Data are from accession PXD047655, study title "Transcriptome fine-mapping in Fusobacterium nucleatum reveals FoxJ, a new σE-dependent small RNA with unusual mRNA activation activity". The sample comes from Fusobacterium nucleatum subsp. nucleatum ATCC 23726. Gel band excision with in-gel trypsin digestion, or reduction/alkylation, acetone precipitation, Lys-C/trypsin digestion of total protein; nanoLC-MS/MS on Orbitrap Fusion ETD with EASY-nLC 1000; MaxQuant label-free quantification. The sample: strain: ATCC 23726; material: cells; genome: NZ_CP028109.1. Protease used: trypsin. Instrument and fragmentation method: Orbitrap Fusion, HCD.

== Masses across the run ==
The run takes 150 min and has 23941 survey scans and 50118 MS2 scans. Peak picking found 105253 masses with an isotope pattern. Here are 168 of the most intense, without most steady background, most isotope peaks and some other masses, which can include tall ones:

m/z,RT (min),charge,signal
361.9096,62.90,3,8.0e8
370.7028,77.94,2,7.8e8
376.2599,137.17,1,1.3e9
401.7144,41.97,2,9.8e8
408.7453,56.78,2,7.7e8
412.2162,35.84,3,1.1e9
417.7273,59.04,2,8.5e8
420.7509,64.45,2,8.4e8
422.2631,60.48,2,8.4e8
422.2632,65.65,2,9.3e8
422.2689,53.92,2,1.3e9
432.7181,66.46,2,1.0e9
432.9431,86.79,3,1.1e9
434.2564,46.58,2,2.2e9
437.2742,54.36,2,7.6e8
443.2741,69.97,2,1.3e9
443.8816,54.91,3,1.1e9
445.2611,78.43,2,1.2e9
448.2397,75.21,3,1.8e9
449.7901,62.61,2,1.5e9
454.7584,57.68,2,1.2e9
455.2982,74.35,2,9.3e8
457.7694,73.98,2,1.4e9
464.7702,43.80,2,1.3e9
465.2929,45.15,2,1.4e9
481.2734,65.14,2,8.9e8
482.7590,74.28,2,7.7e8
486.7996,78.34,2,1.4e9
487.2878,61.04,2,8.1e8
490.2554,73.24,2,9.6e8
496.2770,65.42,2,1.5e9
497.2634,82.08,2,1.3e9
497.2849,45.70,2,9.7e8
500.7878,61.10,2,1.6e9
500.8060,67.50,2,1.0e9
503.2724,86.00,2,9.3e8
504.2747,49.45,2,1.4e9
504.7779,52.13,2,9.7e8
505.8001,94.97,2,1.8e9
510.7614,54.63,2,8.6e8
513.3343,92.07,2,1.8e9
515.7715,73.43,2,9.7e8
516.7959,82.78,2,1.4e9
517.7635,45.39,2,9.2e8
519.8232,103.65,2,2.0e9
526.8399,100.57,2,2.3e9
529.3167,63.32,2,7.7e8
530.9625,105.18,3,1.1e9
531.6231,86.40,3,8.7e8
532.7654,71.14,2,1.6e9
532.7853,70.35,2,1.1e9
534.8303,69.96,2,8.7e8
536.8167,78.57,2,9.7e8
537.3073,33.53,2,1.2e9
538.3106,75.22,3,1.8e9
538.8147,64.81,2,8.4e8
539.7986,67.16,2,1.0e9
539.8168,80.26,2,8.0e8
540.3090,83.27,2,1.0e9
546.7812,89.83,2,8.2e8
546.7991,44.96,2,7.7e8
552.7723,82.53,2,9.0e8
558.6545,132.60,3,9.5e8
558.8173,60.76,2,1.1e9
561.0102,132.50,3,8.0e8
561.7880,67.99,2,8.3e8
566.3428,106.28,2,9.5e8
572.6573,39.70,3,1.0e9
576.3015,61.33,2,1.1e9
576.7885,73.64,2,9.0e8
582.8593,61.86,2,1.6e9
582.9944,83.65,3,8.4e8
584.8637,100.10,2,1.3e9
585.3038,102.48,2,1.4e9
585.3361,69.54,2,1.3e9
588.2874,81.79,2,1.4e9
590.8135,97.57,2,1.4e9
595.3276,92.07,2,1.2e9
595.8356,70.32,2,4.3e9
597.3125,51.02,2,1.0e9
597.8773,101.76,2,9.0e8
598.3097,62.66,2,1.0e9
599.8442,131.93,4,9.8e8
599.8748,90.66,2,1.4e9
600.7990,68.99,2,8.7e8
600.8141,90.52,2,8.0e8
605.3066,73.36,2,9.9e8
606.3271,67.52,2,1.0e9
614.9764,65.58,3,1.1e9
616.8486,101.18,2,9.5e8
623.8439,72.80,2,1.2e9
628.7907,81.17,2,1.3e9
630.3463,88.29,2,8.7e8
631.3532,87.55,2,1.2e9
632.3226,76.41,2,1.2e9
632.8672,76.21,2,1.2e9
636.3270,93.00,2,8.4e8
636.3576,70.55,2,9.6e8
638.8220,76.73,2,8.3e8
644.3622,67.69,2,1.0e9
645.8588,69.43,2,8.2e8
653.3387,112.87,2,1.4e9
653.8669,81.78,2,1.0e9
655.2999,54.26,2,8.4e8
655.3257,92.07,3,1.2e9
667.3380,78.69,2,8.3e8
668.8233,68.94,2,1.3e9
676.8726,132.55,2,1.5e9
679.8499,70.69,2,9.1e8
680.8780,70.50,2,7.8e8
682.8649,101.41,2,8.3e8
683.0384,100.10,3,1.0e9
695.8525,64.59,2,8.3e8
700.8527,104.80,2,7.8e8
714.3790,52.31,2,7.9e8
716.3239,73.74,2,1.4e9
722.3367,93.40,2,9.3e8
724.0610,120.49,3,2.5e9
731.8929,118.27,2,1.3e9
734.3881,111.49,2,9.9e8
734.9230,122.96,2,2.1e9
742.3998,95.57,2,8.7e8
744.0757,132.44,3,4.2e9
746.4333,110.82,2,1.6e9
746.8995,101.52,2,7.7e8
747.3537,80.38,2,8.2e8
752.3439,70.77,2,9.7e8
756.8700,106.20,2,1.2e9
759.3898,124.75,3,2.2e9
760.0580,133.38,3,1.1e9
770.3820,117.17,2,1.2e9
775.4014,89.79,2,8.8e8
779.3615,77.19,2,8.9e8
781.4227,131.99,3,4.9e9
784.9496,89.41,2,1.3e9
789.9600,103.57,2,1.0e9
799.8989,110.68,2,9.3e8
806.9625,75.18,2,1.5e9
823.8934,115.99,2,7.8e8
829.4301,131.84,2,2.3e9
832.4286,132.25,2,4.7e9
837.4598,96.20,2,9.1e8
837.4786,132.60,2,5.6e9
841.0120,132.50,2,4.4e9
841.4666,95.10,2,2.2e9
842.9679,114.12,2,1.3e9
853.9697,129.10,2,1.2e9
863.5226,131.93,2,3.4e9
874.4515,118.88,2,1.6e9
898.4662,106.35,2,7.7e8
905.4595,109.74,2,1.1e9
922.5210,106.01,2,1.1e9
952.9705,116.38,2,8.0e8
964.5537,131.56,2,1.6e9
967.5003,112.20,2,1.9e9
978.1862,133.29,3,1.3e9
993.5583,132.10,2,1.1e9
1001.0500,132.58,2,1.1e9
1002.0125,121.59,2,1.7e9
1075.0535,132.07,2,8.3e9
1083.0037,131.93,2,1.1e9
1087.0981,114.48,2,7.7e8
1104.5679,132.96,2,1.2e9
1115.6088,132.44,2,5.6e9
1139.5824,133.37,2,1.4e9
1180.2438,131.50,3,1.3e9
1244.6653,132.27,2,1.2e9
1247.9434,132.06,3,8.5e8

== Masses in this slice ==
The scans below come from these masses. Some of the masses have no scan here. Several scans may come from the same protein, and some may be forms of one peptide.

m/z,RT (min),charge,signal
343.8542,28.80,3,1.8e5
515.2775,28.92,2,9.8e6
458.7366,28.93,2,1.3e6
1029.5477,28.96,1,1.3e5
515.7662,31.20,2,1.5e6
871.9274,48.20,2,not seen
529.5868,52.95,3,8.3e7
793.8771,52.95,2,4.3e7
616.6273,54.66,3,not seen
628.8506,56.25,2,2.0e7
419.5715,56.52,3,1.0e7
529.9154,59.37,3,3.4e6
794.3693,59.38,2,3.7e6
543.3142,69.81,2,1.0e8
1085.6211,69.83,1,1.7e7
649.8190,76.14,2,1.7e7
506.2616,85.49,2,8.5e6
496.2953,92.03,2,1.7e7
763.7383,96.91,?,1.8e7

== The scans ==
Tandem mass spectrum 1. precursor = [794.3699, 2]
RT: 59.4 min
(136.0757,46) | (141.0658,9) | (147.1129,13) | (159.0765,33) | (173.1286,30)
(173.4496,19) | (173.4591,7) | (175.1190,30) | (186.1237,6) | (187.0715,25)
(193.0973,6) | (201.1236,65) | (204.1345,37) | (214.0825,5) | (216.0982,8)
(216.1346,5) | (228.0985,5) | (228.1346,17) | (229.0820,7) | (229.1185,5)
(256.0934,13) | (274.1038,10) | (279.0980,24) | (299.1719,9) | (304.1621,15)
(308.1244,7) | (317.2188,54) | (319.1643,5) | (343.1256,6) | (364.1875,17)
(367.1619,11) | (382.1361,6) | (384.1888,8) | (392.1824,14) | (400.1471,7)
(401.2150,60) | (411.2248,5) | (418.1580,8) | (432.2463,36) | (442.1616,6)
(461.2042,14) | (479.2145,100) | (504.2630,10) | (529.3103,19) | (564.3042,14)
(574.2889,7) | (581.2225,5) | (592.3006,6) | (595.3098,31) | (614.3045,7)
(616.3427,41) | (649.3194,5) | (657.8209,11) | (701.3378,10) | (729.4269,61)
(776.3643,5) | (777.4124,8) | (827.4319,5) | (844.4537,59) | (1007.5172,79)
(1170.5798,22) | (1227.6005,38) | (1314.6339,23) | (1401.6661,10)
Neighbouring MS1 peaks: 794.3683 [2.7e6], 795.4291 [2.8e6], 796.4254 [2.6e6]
Peak identities: 175.1190 [y1 +R], 304.1621 [y2 +E], 401.2150 [y3 +P], 529.3103 [y4 +K], 616.3427 [y5 +S], 729.4269 [y6 +L], 844.4537 [y7 +D], 1007.5172 [y8 +Y], 504.2630 [y8^2+], 1170.5798 [y9 +Y], 1227.6005 [y10 +G], 614.3045 [y10^2+], 1314.6339 [y11 +S], 657.8209 [y11^2+], 1401.6661 [y12 +S], 701.3378 [y12^2+], 187.0715 [b2 +N[+0.9840]A], 274.1038 [b3 +S], 418.1580 [b5 +SG], 581.2225 [b6 +Y], 384.1888 [y3-NH3], 827.4319 [y7-NH3], 256.0934 [b3-H2O], 343.1256 [b4-H2O], 400.1471 [b5-H2O], 159.0765 [a2], 173.1286 [int(LS-CO)], 201.1236 [int(LS)], 216.1346 [int(SK)], 229.1185 [int(DL)], 279.0980 [int(YD)], 308.1244 [int(SGY)], 392.1824 [int(YDL)], 442.1616 [int(YYD)], 479.2145 [int(YDLS)], 136.0757 [Y immonium]
Peptide: N[+0.9840]ASSGYYDLSKPER
P(correct): 0.98
From: Outer membrane autotransporter barrel domain protein (HMPREF0397_1639, D5REK4)

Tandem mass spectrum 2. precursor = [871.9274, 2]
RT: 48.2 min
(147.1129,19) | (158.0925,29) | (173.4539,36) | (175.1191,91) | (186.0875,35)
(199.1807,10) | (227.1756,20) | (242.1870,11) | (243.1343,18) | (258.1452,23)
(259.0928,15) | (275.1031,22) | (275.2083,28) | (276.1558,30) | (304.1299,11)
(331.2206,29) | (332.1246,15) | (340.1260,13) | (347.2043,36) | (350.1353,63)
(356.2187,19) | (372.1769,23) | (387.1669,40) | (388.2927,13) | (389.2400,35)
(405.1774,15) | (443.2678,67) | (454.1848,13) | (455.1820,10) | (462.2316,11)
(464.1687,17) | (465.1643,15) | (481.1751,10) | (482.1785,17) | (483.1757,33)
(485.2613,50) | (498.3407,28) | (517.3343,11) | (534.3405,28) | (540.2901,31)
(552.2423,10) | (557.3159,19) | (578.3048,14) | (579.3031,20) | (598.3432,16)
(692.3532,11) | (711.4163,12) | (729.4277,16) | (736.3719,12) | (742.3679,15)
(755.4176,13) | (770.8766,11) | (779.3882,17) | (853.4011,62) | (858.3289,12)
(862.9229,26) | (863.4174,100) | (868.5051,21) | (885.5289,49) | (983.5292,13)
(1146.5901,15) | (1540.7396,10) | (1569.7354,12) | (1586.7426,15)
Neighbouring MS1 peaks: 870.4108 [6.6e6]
Peak identities: 175.1191 [y1 +R], 331.2206 [y2 +R], 557.3159 [y4 +PE], 885.5289 [y7 +LSK], 443.2678 [y7^2+], 692.3532 [y11^2+], 779.3882 [y13^2+ +SS], 186.0875 [b2 +NA], 858.3289 [b8], 540.2901 [y4-NH3], 755.4176 [y6-NH3], 868.5051 [y7-NH3], 983.5292 [y8-NH3], 1146.5901 [y9-NH3], 1540.7396 [y13-NH3], 770.8766 [y13-NH3^2+], 158.0925 [a2], 862.9229 [precursor-H2O^2+], 863.4174 [precursor-NH3^2+]
Peptide: NASSGYYDLSKPERR
P(correct): 0.90
From: Outer membrane autotransporter barrel domain protein (HMPREF0397_1639, D5REK4)

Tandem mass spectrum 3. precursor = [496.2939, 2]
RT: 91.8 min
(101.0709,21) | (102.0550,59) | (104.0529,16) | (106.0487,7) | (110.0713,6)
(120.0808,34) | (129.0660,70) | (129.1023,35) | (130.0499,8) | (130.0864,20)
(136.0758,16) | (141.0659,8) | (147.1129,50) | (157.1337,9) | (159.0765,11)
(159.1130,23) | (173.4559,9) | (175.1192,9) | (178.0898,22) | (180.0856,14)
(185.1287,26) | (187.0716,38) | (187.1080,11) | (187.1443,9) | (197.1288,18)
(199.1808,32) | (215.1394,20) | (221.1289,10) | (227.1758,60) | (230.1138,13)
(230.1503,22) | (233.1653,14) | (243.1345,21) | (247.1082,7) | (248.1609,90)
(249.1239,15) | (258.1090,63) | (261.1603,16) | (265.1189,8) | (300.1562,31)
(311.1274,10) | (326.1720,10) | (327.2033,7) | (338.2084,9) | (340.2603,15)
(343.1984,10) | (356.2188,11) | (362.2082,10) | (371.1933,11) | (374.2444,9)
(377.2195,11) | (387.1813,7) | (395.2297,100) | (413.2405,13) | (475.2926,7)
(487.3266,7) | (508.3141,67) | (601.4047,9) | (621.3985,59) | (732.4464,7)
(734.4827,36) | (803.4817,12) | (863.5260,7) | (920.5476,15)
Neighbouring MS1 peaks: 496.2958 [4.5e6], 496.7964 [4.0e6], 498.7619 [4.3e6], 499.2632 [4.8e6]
Peak identities: 147.1129 [y1 +K], 248.1609 [y2 +T], 395.2297 [y3 +F], 508.3141 [y4 +L], 621.3985 [y5 +L], 734.4827 [y6 +L], 863.5260 [y7 +E], 920.5476 [y8 +G], 129.0660 [b2 +AG], 258.1090 [b3 +E], 371.1933 [b4 +L], 129.1023 [y1-H2O], 130.0864 [y1-NH3], 230.1503 [y2-H2O], 377.2195 [y3-H2O], 101.0709 [a2], 230.1138 [a3], 343.1984 [a4], 159.0765 [int(GE-CO)], 187.0716 [int(GE)], 199.1808 [int(LL-CO)], 215.1394 [int(EL-CO)], 221.1289 [int(FT-CO)], 227.1758 [int(LL)], 233.1653 [int(LF-CO)], 243.1345 [int(EL)], 249.1239 [int(FT)], 261.1603 [int(LF)], 300.1562 [int(GEL)], 338.2084 [int(ELL-H2O)], 340.2603 [int(LLL)], 356.2188 [int(ELL)], 362.2082 [int(LFT)], 374.2444 [int(LLF)], 413.2405 [int(GELL)], 475.2926 [int(LLFT)], 487.3266 [int(LLLF)], 102.0550 [E immonium], 120.0808 [F immonium]
Peptide: AGELLLFTK
P(correct): 0.99
From: Uncharacterized protein (HMPREF0397_0366, D5RAY1)

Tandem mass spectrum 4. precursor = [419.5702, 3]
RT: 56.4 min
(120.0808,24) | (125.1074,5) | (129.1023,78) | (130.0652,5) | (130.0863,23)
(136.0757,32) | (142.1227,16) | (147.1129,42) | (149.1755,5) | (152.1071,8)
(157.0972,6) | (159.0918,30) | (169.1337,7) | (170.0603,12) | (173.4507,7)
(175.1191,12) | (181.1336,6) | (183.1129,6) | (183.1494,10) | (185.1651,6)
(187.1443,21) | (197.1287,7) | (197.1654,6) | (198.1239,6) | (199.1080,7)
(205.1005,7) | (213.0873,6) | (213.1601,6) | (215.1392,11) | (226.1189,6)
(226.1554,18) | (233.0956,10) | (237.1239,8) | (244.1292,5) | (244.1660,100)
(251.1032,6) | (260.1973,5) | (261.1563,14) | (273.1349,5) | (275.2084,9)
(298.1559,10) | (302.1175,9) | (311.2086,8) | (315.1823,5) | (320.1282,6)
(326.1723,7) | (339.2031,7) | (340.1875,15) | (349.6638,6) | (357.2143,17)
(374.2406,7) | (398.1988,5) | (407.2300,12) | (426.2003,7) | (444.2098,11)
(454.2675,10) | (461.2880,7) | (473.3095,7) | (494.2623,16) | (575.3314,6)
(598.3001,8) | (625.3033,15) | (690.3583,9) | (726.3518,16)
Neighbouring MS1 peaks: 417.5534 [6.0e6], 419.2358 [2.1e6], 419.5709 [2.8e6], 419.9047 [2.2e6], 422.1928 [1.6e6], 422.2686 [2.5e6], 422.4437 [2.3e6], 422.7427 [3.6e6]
Peak identities: 147.1129 [y1 +K], 275.2084 [y2 +K], 461.2880 [y3 +W], 575.3314 [y4 +N], 690.3583 [y5 +D], 357.2143 [b3 +KLD], 454.2675 [b4 +P], 129.1023 [y1-H2O], 130.0863 [y1-NH3], 339.2031 [b3-H2O], 340.1875 [b3-NH3], 326.1723 [int(LDP)], 159.0918 [W immonium]
Peptide: KLDPIDNWKK
P(correct): 0.99
From: Uncharacterized protein (HMPREF0397_0366, D5RAY1)

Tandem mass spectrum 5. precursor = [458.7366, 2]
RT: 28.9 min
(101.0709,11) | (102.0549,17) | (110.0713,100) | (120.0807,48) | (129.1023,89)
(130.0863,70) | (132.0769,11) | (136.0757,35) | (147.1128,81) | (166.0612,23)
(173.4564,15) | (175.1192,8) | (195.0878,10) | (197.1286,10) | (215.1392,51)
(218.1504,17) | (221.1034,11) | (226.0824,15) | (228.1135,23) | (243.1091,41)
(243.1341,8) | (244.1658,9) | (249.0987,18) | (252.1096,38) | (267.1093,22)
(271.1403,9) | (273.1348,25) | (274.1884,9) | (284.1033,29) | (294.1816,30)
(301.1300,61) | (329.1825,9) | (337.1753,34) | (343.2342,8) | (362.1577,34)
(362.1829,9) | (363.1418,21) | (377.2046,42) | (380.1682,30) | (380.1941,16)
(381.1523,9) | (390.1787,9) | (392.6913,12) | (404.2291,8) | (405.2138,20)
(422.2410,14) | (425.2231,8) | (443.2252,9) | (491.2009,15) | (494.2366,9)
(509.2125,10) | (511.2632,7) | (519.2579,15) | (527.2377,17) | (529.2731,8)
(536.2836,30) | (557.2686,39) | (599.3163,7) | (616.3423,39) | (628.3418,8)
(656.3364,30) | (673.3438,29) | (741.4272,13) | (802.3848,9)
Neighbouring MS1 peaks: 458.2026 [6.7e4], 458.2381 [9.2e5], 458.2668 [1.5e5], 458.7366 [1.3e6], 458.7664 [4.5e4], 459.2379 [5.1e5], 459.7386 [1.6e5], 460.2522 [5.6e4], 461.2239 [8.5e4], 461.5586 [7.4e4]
Peak identities: 147.1128 [y1 +K], 294.1816 [y2 +F], 422.2410 [y3 +Q], 536.2836 [y4 +N], 673.3438 [y5 +H], 337.1753 [y5^2+], 802.3848 [y6 +E], 243.1341 [b2 +LE], 380.1941 [b3 +H], 494.2366 [b4 +N], 129.1023 [y1-H2O], 130.0863 [y1-NH3], 404.2291 [y3-H2O], 405.2138 [y3-NH3], 519.2579 [y4-NH3], 392.6913 [y6-H2O^2+], 362.1829 [b3-H2O], 215.1392 [a2], 363.1418 [int(EHN-H2O)], 380.1682 [int(HNQ)], 381.1523 [int(EHN)], 390.1787 [int(NQF)], 509.2125 [int(EHNQ)], 527.2377 [int(HNQF)], 101.0709 [Q immonium], 102.0549 [E immonium], 110.0713 [H immonium], 120.0807 [F immonium]
Peptide: LEHNQFK picked at isotope +1
P(correct): 0.90
From: threonine ammonia-lyase (ilvA, D5RDB3)

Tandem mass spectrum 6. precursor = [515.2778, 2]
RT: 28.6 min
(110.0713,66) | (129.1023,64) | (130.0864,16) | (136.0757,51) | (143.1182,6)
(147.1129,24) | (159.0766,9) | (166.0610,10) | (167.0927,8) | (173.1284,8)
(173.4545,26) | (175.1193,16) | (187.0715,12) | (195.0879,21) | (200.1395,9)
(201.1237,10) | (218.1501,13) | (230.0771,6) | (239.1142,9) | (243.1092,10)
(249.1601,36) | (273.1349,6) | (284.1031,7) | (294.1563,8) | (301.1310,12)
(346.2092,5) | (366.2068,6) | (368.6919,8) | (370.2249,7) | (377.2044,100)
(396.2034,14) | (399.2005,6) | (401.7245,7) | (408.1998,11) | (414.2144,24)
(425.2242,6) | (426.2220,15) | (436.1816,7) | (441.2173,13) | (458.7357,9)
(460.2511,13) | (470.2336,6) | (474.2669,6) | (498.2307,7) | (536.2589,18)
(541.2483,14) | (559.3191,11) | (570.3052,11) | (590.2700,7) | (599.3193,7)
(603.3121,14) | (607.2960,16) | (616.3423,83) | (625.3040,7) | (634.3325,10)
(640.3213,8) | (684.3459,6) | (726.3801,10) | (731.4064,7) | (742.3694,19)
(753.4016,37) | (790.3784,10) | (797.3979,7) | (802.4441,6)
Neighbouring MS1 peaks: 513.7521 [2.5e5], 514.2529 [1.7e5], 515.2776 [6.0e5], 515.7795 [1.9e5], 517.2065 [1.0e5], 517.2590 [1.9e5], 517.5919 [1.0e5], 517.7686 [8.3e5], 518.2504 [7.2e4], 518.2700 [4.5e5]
Peak identities: 147.1129 [y1 +K], 218.1501 [y2 +A], 346.2092 [y3 +Q], 460.2511 [y4 +N], 559.3191 [y5 +V], 616.3423 [y6 +G], 753.4016 [y7 +H], 377.2044 [y7^2+], 458.7357 [y8^2+ +Y], 414.2144 [b3 +LYH], 570.3052 [b5 +GV], 684.3459 [b6 +N], 129.1023 [y1-H2O], 130.0864 [y1-NH3], 200.1395 [y2-H2O], 201.1237 [y2-NH3], 599.3193 [y6-NH3], 368.6919 [y7-NH3^2+], 396.2034 [b3-H2O], 249.1601 [a2], 167.0927 [int(HG-CO)], 195.0879 [int(HG)], 243.1092 [int(NQ)], 273.1349 [int(YH-CO)], 294.1563 [int(HGV)], 301.1310 [int(YH)], 399.2005 [int(GVNQ)], 408.1998 [int(HGVN)], 110.0713 [H immonium], 136.0757 [Y immonium]
Peptide: LYHGVNQAK
P(correct): 0.99
From: Outer membrane autotransporter barrel domain protein (HMPREF0397_1639, D5REK4)

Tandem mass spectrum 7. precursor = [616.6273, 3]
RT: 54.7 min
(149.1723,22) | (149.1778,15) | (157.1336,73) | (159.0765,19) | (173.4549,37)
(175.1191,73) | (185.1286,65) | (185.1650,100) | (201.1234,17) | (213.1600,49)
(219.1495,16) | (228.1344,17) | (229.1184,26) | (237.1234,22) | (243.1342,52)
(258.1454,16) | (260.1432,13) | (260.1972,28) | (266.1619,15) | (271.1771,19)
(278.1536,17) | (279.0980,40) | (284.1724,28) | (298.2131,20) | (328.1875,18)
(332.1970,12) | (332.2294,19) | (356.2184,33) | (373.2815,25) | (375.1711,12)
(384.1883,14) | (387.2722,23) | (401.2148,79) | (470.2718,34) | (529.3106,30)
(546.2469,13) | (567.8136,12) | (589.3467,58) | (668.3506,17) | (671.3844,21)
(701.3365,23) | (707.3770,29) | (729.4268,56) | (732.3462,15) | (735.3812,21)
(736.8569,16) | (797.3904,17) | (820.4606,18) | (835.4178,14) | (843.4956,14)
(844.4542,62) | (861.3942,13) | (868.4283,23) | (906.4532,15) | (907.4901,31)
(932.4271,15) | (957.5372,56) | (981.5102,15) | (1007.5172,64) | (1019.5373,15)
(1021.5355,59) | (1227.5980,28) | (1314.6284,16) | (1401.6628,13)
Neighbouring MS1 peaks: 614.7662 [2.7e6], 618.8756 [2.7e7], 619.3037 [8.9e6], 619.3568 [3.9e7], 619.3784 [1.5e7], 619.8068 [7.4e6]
Peak identities: 175.1191 [y1 +R], 401.2148 [y3 +PE], 529.3106 [y4 +K], 729.4268 [y6 +LS], 844.4542 [y7 +D], 1007.5172 [y8 +Y], 1227.5980 [y10 +GY], 1314.6284 [y11 +S], 1401.6628 [y12 +S], 701.3365 [y12^2+], 736.8569 [y13^2+ +A], 260.1432 [b2 +MK], 375.1711 [b3 +N[+0.9840]], 384.1883 [y3-NH3]
Peptide: MKN[+0.9840]ASSGYYDLSKPER picked at isotope +1
P(correct): 0.90
From: Outer membrane autotransporter barrel domain protein (HMPREF0397_1639, D5REK4)

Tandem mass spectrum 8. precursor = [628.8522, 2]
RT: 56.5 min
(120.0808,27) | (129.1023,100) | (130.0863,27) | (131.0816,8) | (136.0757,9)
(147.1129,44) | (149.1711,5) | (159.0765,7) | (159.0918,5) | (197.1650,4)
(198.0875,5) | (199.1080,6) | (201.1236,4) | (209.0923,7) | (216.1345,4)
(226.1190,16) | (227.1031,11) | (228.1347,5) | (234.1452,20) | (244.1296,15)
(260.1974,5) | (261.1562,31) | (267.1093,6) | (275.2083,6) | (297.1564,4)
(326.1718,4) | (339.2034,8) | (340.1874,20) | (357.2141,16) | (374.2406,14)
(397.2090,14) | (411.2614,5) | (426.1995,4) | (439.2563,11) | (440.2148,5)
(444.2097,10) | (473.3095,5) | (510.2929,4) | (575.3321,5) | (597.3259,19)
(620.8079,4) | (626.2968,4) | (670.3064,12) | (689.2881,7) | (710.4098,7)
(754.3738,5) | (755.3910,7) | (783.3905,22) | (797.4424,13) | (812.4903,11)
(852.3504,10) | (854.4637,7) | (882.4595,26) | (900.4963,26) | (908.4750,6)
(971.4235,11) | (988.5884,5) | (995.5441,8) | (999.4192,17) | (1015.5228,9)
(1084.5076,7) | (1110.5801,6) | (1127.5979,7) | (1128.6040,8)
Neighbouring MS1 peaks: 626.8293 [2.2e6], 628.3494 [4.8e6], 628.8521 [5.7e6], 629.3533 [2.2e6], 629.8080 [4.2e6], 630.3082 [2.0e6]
The same neutral mass as scan 4, at another charge and at about the same time. Recurring here: scan 4's b3, y1, y2 and y4.
Peak identities: 147.1129 [y1 +K], 275.2083 [y2 +K], 575.3321 [y4 +NW], 900.4963 [y7 +PID], 1015.5228 [y8 +D], 1128.6040 [y9 +L], 357.2141 [b3 +KLD], 129.1023 [y1-H2O], 130.0863 [y1-NH3], 339.2034 [b3-H2O], 340.1874 [b3-NH3], 326.1718 [int(LDP)], 439.2563 [int(LDPI)], 440.2148 [int(PIDN)], 626.2968 [int(PIDNW)], 159.0918 [W immonium]
Peptide: KLDPIDNWKK
P(correct): 0.95
From: Uncharacterized protein (HMPREF0397_0366, D5RAY1)
Further peaks fit a co-eluting peptide: KGEEPELVLNK/2 at m/z 628.35, with 261.1562 [y2], 374.2406 [y3], 444.2097 [b4], 473.3095 [y4], 670.3064 [b6], 783.3905 [b7], 812.4903 [y7], 882.4595 [b8], 995.5441 [b9], 1127.5979 [y10]

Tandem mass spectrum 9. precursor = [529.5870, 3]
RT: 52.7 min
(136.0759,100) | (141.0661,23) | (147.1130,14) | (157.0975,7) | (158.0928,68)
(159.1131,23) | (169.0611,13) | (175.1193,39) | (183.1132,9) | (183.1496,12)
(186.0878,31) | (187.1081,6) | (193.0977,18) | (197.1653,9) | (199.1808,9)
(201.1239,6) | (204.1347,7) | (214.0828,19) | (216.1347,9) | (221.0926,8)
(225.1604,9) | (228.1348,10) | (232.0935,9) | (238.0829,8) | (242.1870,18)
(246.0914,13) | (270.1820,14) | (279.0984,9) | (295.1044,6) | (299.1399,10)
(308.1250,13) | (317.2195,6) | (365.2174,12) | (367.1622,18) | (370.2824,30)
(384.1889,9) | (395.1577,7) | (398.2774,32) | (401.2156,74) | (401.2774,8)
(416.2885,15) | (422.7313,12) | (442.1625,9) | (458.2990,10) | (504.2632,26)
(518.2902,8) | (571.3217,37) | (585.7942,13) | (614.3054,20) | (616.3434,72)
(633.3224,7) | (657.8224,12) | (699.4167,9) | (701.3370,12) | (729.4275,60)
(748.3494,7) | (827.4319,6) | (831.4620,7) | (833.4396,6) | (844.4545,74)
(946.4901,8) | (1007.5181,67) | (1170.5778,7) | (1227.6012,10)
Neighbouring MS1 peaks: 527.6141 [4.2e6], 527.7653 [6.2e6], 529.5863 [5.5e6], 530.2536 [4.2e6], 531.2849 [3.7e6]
Relative to scan 1, this peptide measures about 0.99 Da lighter. Recurring here: scan 1's y7, y8, y8^2+, y9, y10, y10^2+, y11^2+ and y12^2+. Moved by the same mass: scan 1's b2 to 186.0878.
Peak identities: 175.1193 [y1 +R], 401.2156 [y3 +PE], 616.3434 [y5 +SK], 729.4275 [y6 +L], 365.2174 [y6^2+], 844.4545 [y7 +D], 422.7313 [y7^2+], 1007.5181 [y8 +Y], 504.2632 [y8^2+], 1170.5778 [y9 +Y], 585.7942 [y9^2+], 1227.6012 [y10 +G], 614.3054 [y10^2+], 657.8224 [y11^2+ +S], 701.3370 [y12^2+ +S], 186.0878 [b2 +NA], 384.1889 [y3-NH3], 827.4319 [y7-NH3], 169.0611 [b2-NH3], 158.0928 [a2], 183.1132 [int(LS-H2O)], 193.0977 [int(GY-CO)], 201.1239 [int(LS)], 214.0828 [int(SSG-H2O)], 216.1347 [int(SK)], 221.0926 [int(GY)], 232.0935 [int(SSG)], 279.0984 [int(YD)], 308.1250 [int(SGY)], 395.1577 [int(SSGY)], 442.1625 [int(YYD)], 136.0759 [Y immonium]
Peptide: NASSGYYDLSKPER
P(correct): 0.99
From: Outer membrane autotransporter barrel domain protein (HMPREF0397_1639, D5REK4)

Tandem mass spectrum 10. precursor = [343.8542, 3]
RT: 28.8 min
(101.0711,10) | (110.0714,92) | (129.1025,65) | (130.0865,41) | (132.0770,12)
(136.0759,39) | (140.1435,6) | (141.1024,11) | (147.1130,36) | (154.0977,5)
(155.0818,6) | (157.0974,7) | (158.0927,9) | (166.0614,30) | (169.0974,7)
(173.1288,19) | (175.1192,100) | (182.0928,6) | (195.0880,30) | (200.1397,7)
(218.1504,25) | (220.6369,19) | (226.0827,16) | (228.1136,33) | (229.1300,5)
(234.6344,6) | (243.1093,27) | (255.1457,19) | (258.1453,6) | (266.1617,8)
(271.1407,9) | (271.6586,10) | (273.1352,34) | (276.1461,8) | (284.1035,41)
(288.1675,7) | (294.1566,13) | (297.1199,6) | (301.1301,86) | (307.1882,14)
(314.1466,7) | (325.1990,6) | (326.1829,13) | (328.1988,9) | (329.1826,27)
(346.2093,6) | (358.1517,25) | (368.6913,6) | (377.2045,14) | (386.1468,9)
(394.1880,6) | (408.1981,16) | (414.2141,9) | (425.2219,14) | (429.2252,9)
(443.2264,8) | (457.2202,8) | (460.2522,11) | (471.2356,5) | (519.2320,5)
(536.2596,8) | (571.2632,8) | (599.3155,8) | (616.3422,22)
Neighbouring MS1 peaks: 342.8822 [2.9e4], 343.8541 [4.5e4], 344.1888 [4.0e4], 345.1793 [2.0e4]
Same neutral mass as scan 6, at another charge and at about the same time. Recurring here: that scan's b3, y1, y2, y3, y4, y6 and y7^2+.
Peak identities: 147.1130 [y1 +K], 218.1504 [y2 +A], 346.2093 [y3 +Q], 460.2522 [y4 +N], 616.3422 [y6 +GV], 377.2045 [y7^2+ +H], 414.2141 [b3 +LYH], 471.2356 [b4 +G], 129.1025 [y1-H2O], 130.0865 [y1-NH3], 200.1397 [y2-H2O], 328.1988 [y3-H2O], 329.1826 [y3-NH3], 443.2264 [y4-NH3], 599.3155 [y6-NH3], 368.6913 [y7-NH3^2+], 271.1407 [int(GVN)], 294.1566 [int(HGV)], 314.1466 [int(NQA)], 358.1517 [int(YHG)], 408.1981 [int(HGVN)], 457.2202 [int(YHGV)], 101.0711 [Q immonium], 110.0714 [H immonium], 136.0759 [Y immonium]
Peptide: LYHGVNQAK
P(correct): 0.99
From: Outer membrane autotransporter barrel domain protein (HMPREF0397_1639, D5REK4)

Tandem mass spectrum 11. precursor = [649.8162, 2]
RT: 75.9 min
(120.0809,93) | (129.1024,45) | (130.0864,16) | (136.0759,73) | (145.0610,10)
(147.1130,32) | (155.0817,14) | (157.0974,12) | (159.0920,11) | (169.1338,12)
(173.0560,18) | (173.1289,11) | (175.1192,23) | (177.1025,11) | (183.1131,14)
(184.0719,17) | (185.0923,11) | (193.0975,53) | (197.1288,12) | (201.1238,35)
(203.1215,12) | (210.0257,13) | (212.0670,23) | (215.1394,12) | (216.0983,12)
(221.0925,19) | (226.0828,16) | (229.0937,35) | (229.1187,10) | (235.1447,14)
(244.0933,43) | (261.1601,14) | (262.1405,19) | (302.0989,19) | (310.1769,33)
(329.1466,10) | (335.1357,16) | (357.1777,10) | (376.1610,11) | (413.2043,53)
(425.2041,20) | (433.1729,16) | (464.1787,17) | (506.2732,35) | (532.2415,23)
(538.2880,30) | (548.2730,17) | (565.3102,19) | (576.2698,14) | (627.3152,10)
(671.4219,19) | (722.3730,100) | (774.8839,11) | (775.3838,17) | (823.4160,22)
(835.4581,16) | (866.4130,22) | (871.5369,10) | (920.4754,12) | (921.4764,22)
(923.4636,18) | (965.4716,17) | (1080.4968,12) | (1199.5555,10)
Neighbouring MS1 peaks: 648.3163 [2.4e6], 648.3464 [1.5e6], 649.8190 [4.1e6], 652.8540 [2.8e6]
Peak identities: 147.1130 [y1 +K], 310.1769 [y2 +Y], 425.2041 [y3 +D], 538.2880 [y4 +L], 722.3730 [y6 +PS], 835.4581 [y7 +I], 221.0925 [b2 +GY], 335.1357 [b3 +N], 464.1787 [b4 +E], 129.1024 [y1-H2O], 130.0864 [y1-NH3], 193.0975 [a2], 357.1777 [int(NEI)], 413.2043 [int(PSLD)], 576.2698 [int(PSLDY)], 136.0759 [Y immonium]
Peptide: GYNEIPSLDYK
P(correct): 0.98
From: Uncharacterized protein (HMPREF0397_0366, D5RAY1)

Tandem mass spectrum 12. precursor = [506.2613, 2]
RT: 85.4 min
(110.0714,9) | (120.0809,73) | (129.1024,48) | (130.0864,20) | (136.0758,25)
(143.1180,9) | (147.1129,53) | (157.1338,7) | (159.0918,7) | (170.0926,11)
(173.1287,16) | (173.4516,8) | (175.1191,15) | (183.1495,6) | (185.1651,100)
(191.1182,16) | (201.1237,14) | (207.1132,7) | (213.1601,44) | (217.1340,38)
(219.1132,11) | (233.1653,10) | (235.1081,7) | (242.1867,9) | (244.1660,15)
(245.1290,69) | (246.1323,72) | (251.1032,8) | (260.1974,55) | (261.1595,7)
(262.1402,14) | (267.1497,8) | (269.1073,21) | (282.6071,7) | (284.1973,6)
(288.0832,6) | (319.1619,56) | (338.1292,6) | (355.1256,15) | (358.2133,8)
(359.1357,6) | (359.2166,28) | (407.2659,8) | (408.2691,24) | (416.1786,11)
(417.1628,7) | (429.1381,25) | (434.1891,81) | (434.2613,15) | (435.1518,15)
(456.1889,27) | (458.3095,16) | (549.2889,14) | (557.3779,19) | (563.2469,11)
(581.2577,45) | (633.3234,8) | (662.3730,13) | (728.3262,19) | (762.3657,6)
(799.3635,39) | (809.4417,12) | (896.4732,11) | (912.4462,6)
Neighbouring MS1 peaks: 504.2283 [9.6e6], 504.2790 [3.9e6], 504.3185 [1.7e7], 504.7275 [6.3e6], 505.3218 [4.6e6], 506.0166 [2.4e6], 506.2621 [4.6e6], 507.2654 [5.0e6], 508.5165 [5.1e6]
Peak identities: 147.1129 [y1 +K], 262.1402 [y2 +D], 319.1619 [y3 +G], 434.1891 [y4 +N[+0.9840]], 581.2577 [y5 +F], 728.3262 [y6 +F], 799.3635 [y7 +A], 912.4462 [y8 +L], 213.1601 [b2 +VL], 284.1973 [b3 +A], 129.1024 [y1-H2O], 130.0864 [y1-NH3], 416.1786 [y4-H2O], 417.1628 [y4-NH3], 563.2469 [y5-H2O], 185.1651 [a2], 191.1182 [int(AF-CO)], 219.1132 [int(AF)], 288.0832 [int(N[+0.9840]GD)], 435.1518 [int(FN[+0.9840]GD)], 120.0809 [F immonium]
Peptide: VLAFFN[+0.9840]GDK
P(correct): 0.99
From: Uncharacterized protein (HMPREF0397_0366, D5RAY1)

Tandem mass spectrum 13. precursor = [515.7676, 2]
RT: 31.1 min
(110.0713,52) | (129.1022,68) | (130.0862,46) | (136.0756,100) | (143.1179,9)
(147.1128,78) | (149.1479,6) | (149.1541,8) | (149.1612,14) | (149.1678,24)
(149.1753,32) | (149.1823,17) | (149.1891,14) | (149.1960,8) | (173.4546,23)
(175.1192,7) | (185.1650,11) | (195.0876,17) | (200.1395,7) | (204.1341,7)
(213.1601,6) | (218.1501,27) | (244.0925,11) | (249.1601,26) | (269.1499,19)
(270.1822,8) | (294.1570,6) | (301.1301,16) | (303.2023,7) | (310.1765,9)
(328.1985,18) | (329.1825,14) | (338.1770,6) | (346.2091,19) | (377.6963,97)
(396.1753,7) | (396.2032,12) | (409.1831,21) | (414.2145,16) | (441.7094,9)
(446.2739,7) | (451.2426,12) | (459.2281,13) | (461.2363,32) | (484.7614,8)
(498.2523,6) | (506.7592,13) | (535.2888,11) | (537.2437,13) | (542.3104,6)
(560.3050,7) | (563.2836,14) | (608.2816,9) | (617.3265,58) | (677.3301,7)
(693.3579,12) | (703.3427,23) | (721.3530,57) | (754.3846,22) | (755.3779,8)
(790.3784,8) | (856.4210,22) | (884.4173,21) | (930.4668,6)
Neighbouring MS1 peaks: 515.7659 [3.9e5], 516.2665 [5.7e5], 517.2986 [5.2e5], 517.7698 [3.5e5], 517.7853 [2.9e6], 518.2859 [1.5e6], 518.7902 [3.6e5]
Relative to scan 6, the neutral mass is about 0.98 Da heavier. Shared peaks include that scan's b3, y1, y2 and y3. Shifted by that mass, divided by the ion's charge: scan 6's y4 to 461.2363, y5 to 560.3050, y6 to 617.3265, y7 to 754.3846, y7^2+ to 377.6963.
Peak identities: 147.1128 [y1 +K], 218.1501 [y2 +A], 346.2091 [y3 +Q], 461.2363 [y4 +N[+0.9840]], 560.3050 [y5 +V], 617.3265 [y6 +G], 754.3846 [y7 +H], 377.6963 [y7^2+], 459.2281 [y8^2+ +Y], 414.2145 [b3 +LYH], 129.1022 [y1-H2O], 130.0862 [y1-NH3], 200.1395 [y2-H2O], 328.1985 [y3-H2O], 329.1825 [y3-NH3], 396.2032 [b3-H2O], 249.1601 [a2], 195.0876 [int(HG)], 244.0925 [int(N[+0.9840]Q)], 294.1570 [int(HGV)], 301.1301 [int(YH)], 409.1831 [int(HGVN[+0.9840])], 110.0713 [H immonium], 136.0756 [Y immonium]
Peptide: LYHGVN[+0.9840]QAK
P(correct): 0.99
From: Outer membrane autotransporter barrel domain protein (HMPREF0397_1639, D5REK4)

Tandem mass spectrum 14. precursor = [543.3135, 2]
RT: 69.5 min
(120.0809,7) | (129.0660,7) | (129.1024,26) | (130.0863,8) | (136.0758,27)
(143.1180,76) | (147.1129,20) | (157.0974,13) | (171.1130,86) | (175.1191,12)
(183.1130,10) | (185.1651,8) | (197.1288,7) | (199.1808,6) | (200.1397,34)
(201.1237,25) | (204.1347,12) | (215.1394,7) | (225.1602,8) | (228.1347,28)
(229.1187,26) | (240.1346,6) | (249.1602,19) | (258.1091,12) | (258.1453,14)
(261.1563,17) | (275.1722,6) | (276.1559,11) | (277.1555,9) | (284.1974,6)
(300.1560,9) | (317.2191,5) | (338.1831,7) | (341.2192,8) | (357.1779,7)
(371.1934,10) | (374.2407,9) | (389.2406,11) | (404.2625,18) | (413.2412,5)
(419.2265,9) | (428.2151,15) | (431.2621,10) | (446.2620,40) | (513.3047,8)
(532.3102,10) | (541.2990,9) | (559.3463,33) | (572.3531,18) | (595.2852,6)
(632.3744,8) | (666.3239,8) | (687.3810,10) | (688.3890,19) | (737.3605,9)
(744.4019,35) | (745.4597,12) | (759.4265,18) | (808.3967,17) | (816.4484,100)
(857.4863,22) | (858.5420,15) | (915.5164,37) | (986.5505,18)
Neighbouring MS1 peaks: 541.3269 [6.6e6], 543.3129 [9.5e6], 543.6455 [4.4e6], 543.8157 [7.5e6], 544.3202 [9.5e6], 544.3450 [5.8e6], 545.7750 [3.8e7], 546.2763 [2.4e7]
Peak identities: 147.1129 [y1 +K], 276.1559 [y2 +E], 389.2406 [y3 +L], 446.2620 [y4 +G], 559.3463 [y5 +L], 688.3890 [y6 +E], 759.4265 [y7 +A], 816.4484 [y8 +G], 915.5164 [y9 +V], 986.5505 [y10 +A], 171.1130 [b2 +VA], 129.1024 [y1-H2O], 130.0863 [y1-NH3], 258.1453 [y2-H2O], 143.1180 [a2], 129.0660 [int(GA)], 157.0974 [int(VG)], 228.1347 [int(AVG)], 258.1091 [int(GAE)], 284.1974 [int(LGL)], 300.1560 [int(ELG)], 357.1779 [int(VGAE)], 371.1934 [int(GAEL)], 413.2412 [int(ELGL)]
Peptide: VAVGAELGLEK
P(correct): 0.99
From: Outer membrane autotransporter barrel domain protein (HMPREF0397_1639, D5REK4)

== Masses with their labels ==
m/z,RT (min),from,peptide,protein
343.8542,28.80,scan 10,LYHGVNQAK,Outer membrane autotransporter barrel domain protein (D5REK4)
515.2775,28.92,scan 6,LYHGVNQAK,Outer membrane autotransporter barrel domain protein (D5REK4)
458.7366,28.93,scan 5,LEHNQFK picked at isotope +1,ilvA
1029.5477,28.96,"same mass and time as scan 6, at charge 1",LYHGVNQAK,Outer membrane autotransporter barrel domain protein (D5REK4)
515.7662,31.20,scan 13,LYHGVN[+0.9840]QAK,Outer membrane autotransporter barrel domain protein (D5REK4)
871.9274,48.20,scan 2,NASSGYYDLSKPERR,Outer membrane autotransporter barrel domain protein (D5REK4)
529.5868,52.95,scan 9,NASSGYYDLSKPER,Outer membrane autotransporter barrel domain protein (D5REK4)
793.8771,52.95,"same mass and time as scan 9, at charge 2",NASSGYYDLSKPER,Outer membrane autotransporter barrel domain protein (D5REK4)
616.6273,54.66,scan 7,MKN[+0.9840]ASSGYYDLSKPER picked at isotope +1,Outer membrane autotransporter barrel domain protein (D5REK4)
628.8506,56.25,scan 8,KLDPIDNWKK,Uncharacterized protein (D5RAY1)
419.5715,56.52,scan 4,KLDPIDNWKK,Uncharacterized protein (D5RAY1)
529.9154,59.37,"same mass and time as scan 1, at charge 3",N[+0.9840]ASSGYYDLSKPER,Outer membrane autotransporter barrel domain protein (D5REK4)
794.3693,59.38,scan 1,N[+0.9840]ASSGYYDLSKPER,Outer membrane autotransporter barrel domain protein (D5REK4)
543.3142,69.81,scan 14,VAVGAELGLEK,Outer membrane autotransporter barrel domain protein (D5REK4)
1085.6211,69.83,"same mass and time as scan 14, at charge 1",VAVGAELGLEK,Outer membrane autotransporter barrel domain protein (D5REK4)
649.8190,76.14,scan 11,GYNEIPSLDYK,Uncharacterized protein (D5RAY1)
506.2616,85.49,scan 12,VLAFFN[+0.9840]GDK,Uncharacterized protein (D5RAY1)
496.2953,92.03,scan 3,AGELLLFTK,Uncharacterized protein (D5RAY1)
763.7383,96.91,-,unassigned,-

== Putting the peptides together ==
- Scans 1, 2, 6, 7, 9, 10, 13 and 14: 5 peptides of Outer membrane autotransporter barrel domain protein (HMPREF0397_1639, D5REK4). These scans cover residues 3392-3417 and 3421-3431 of its 3461 residues.
- Scans 3, 4, 8, 11 and 12: 4 peptides of Uncharacterized protein (HMPREF0397_0366, D5RAY1). These scans cover residues 64-72, 85-95 and 102-120 of its 181 residues.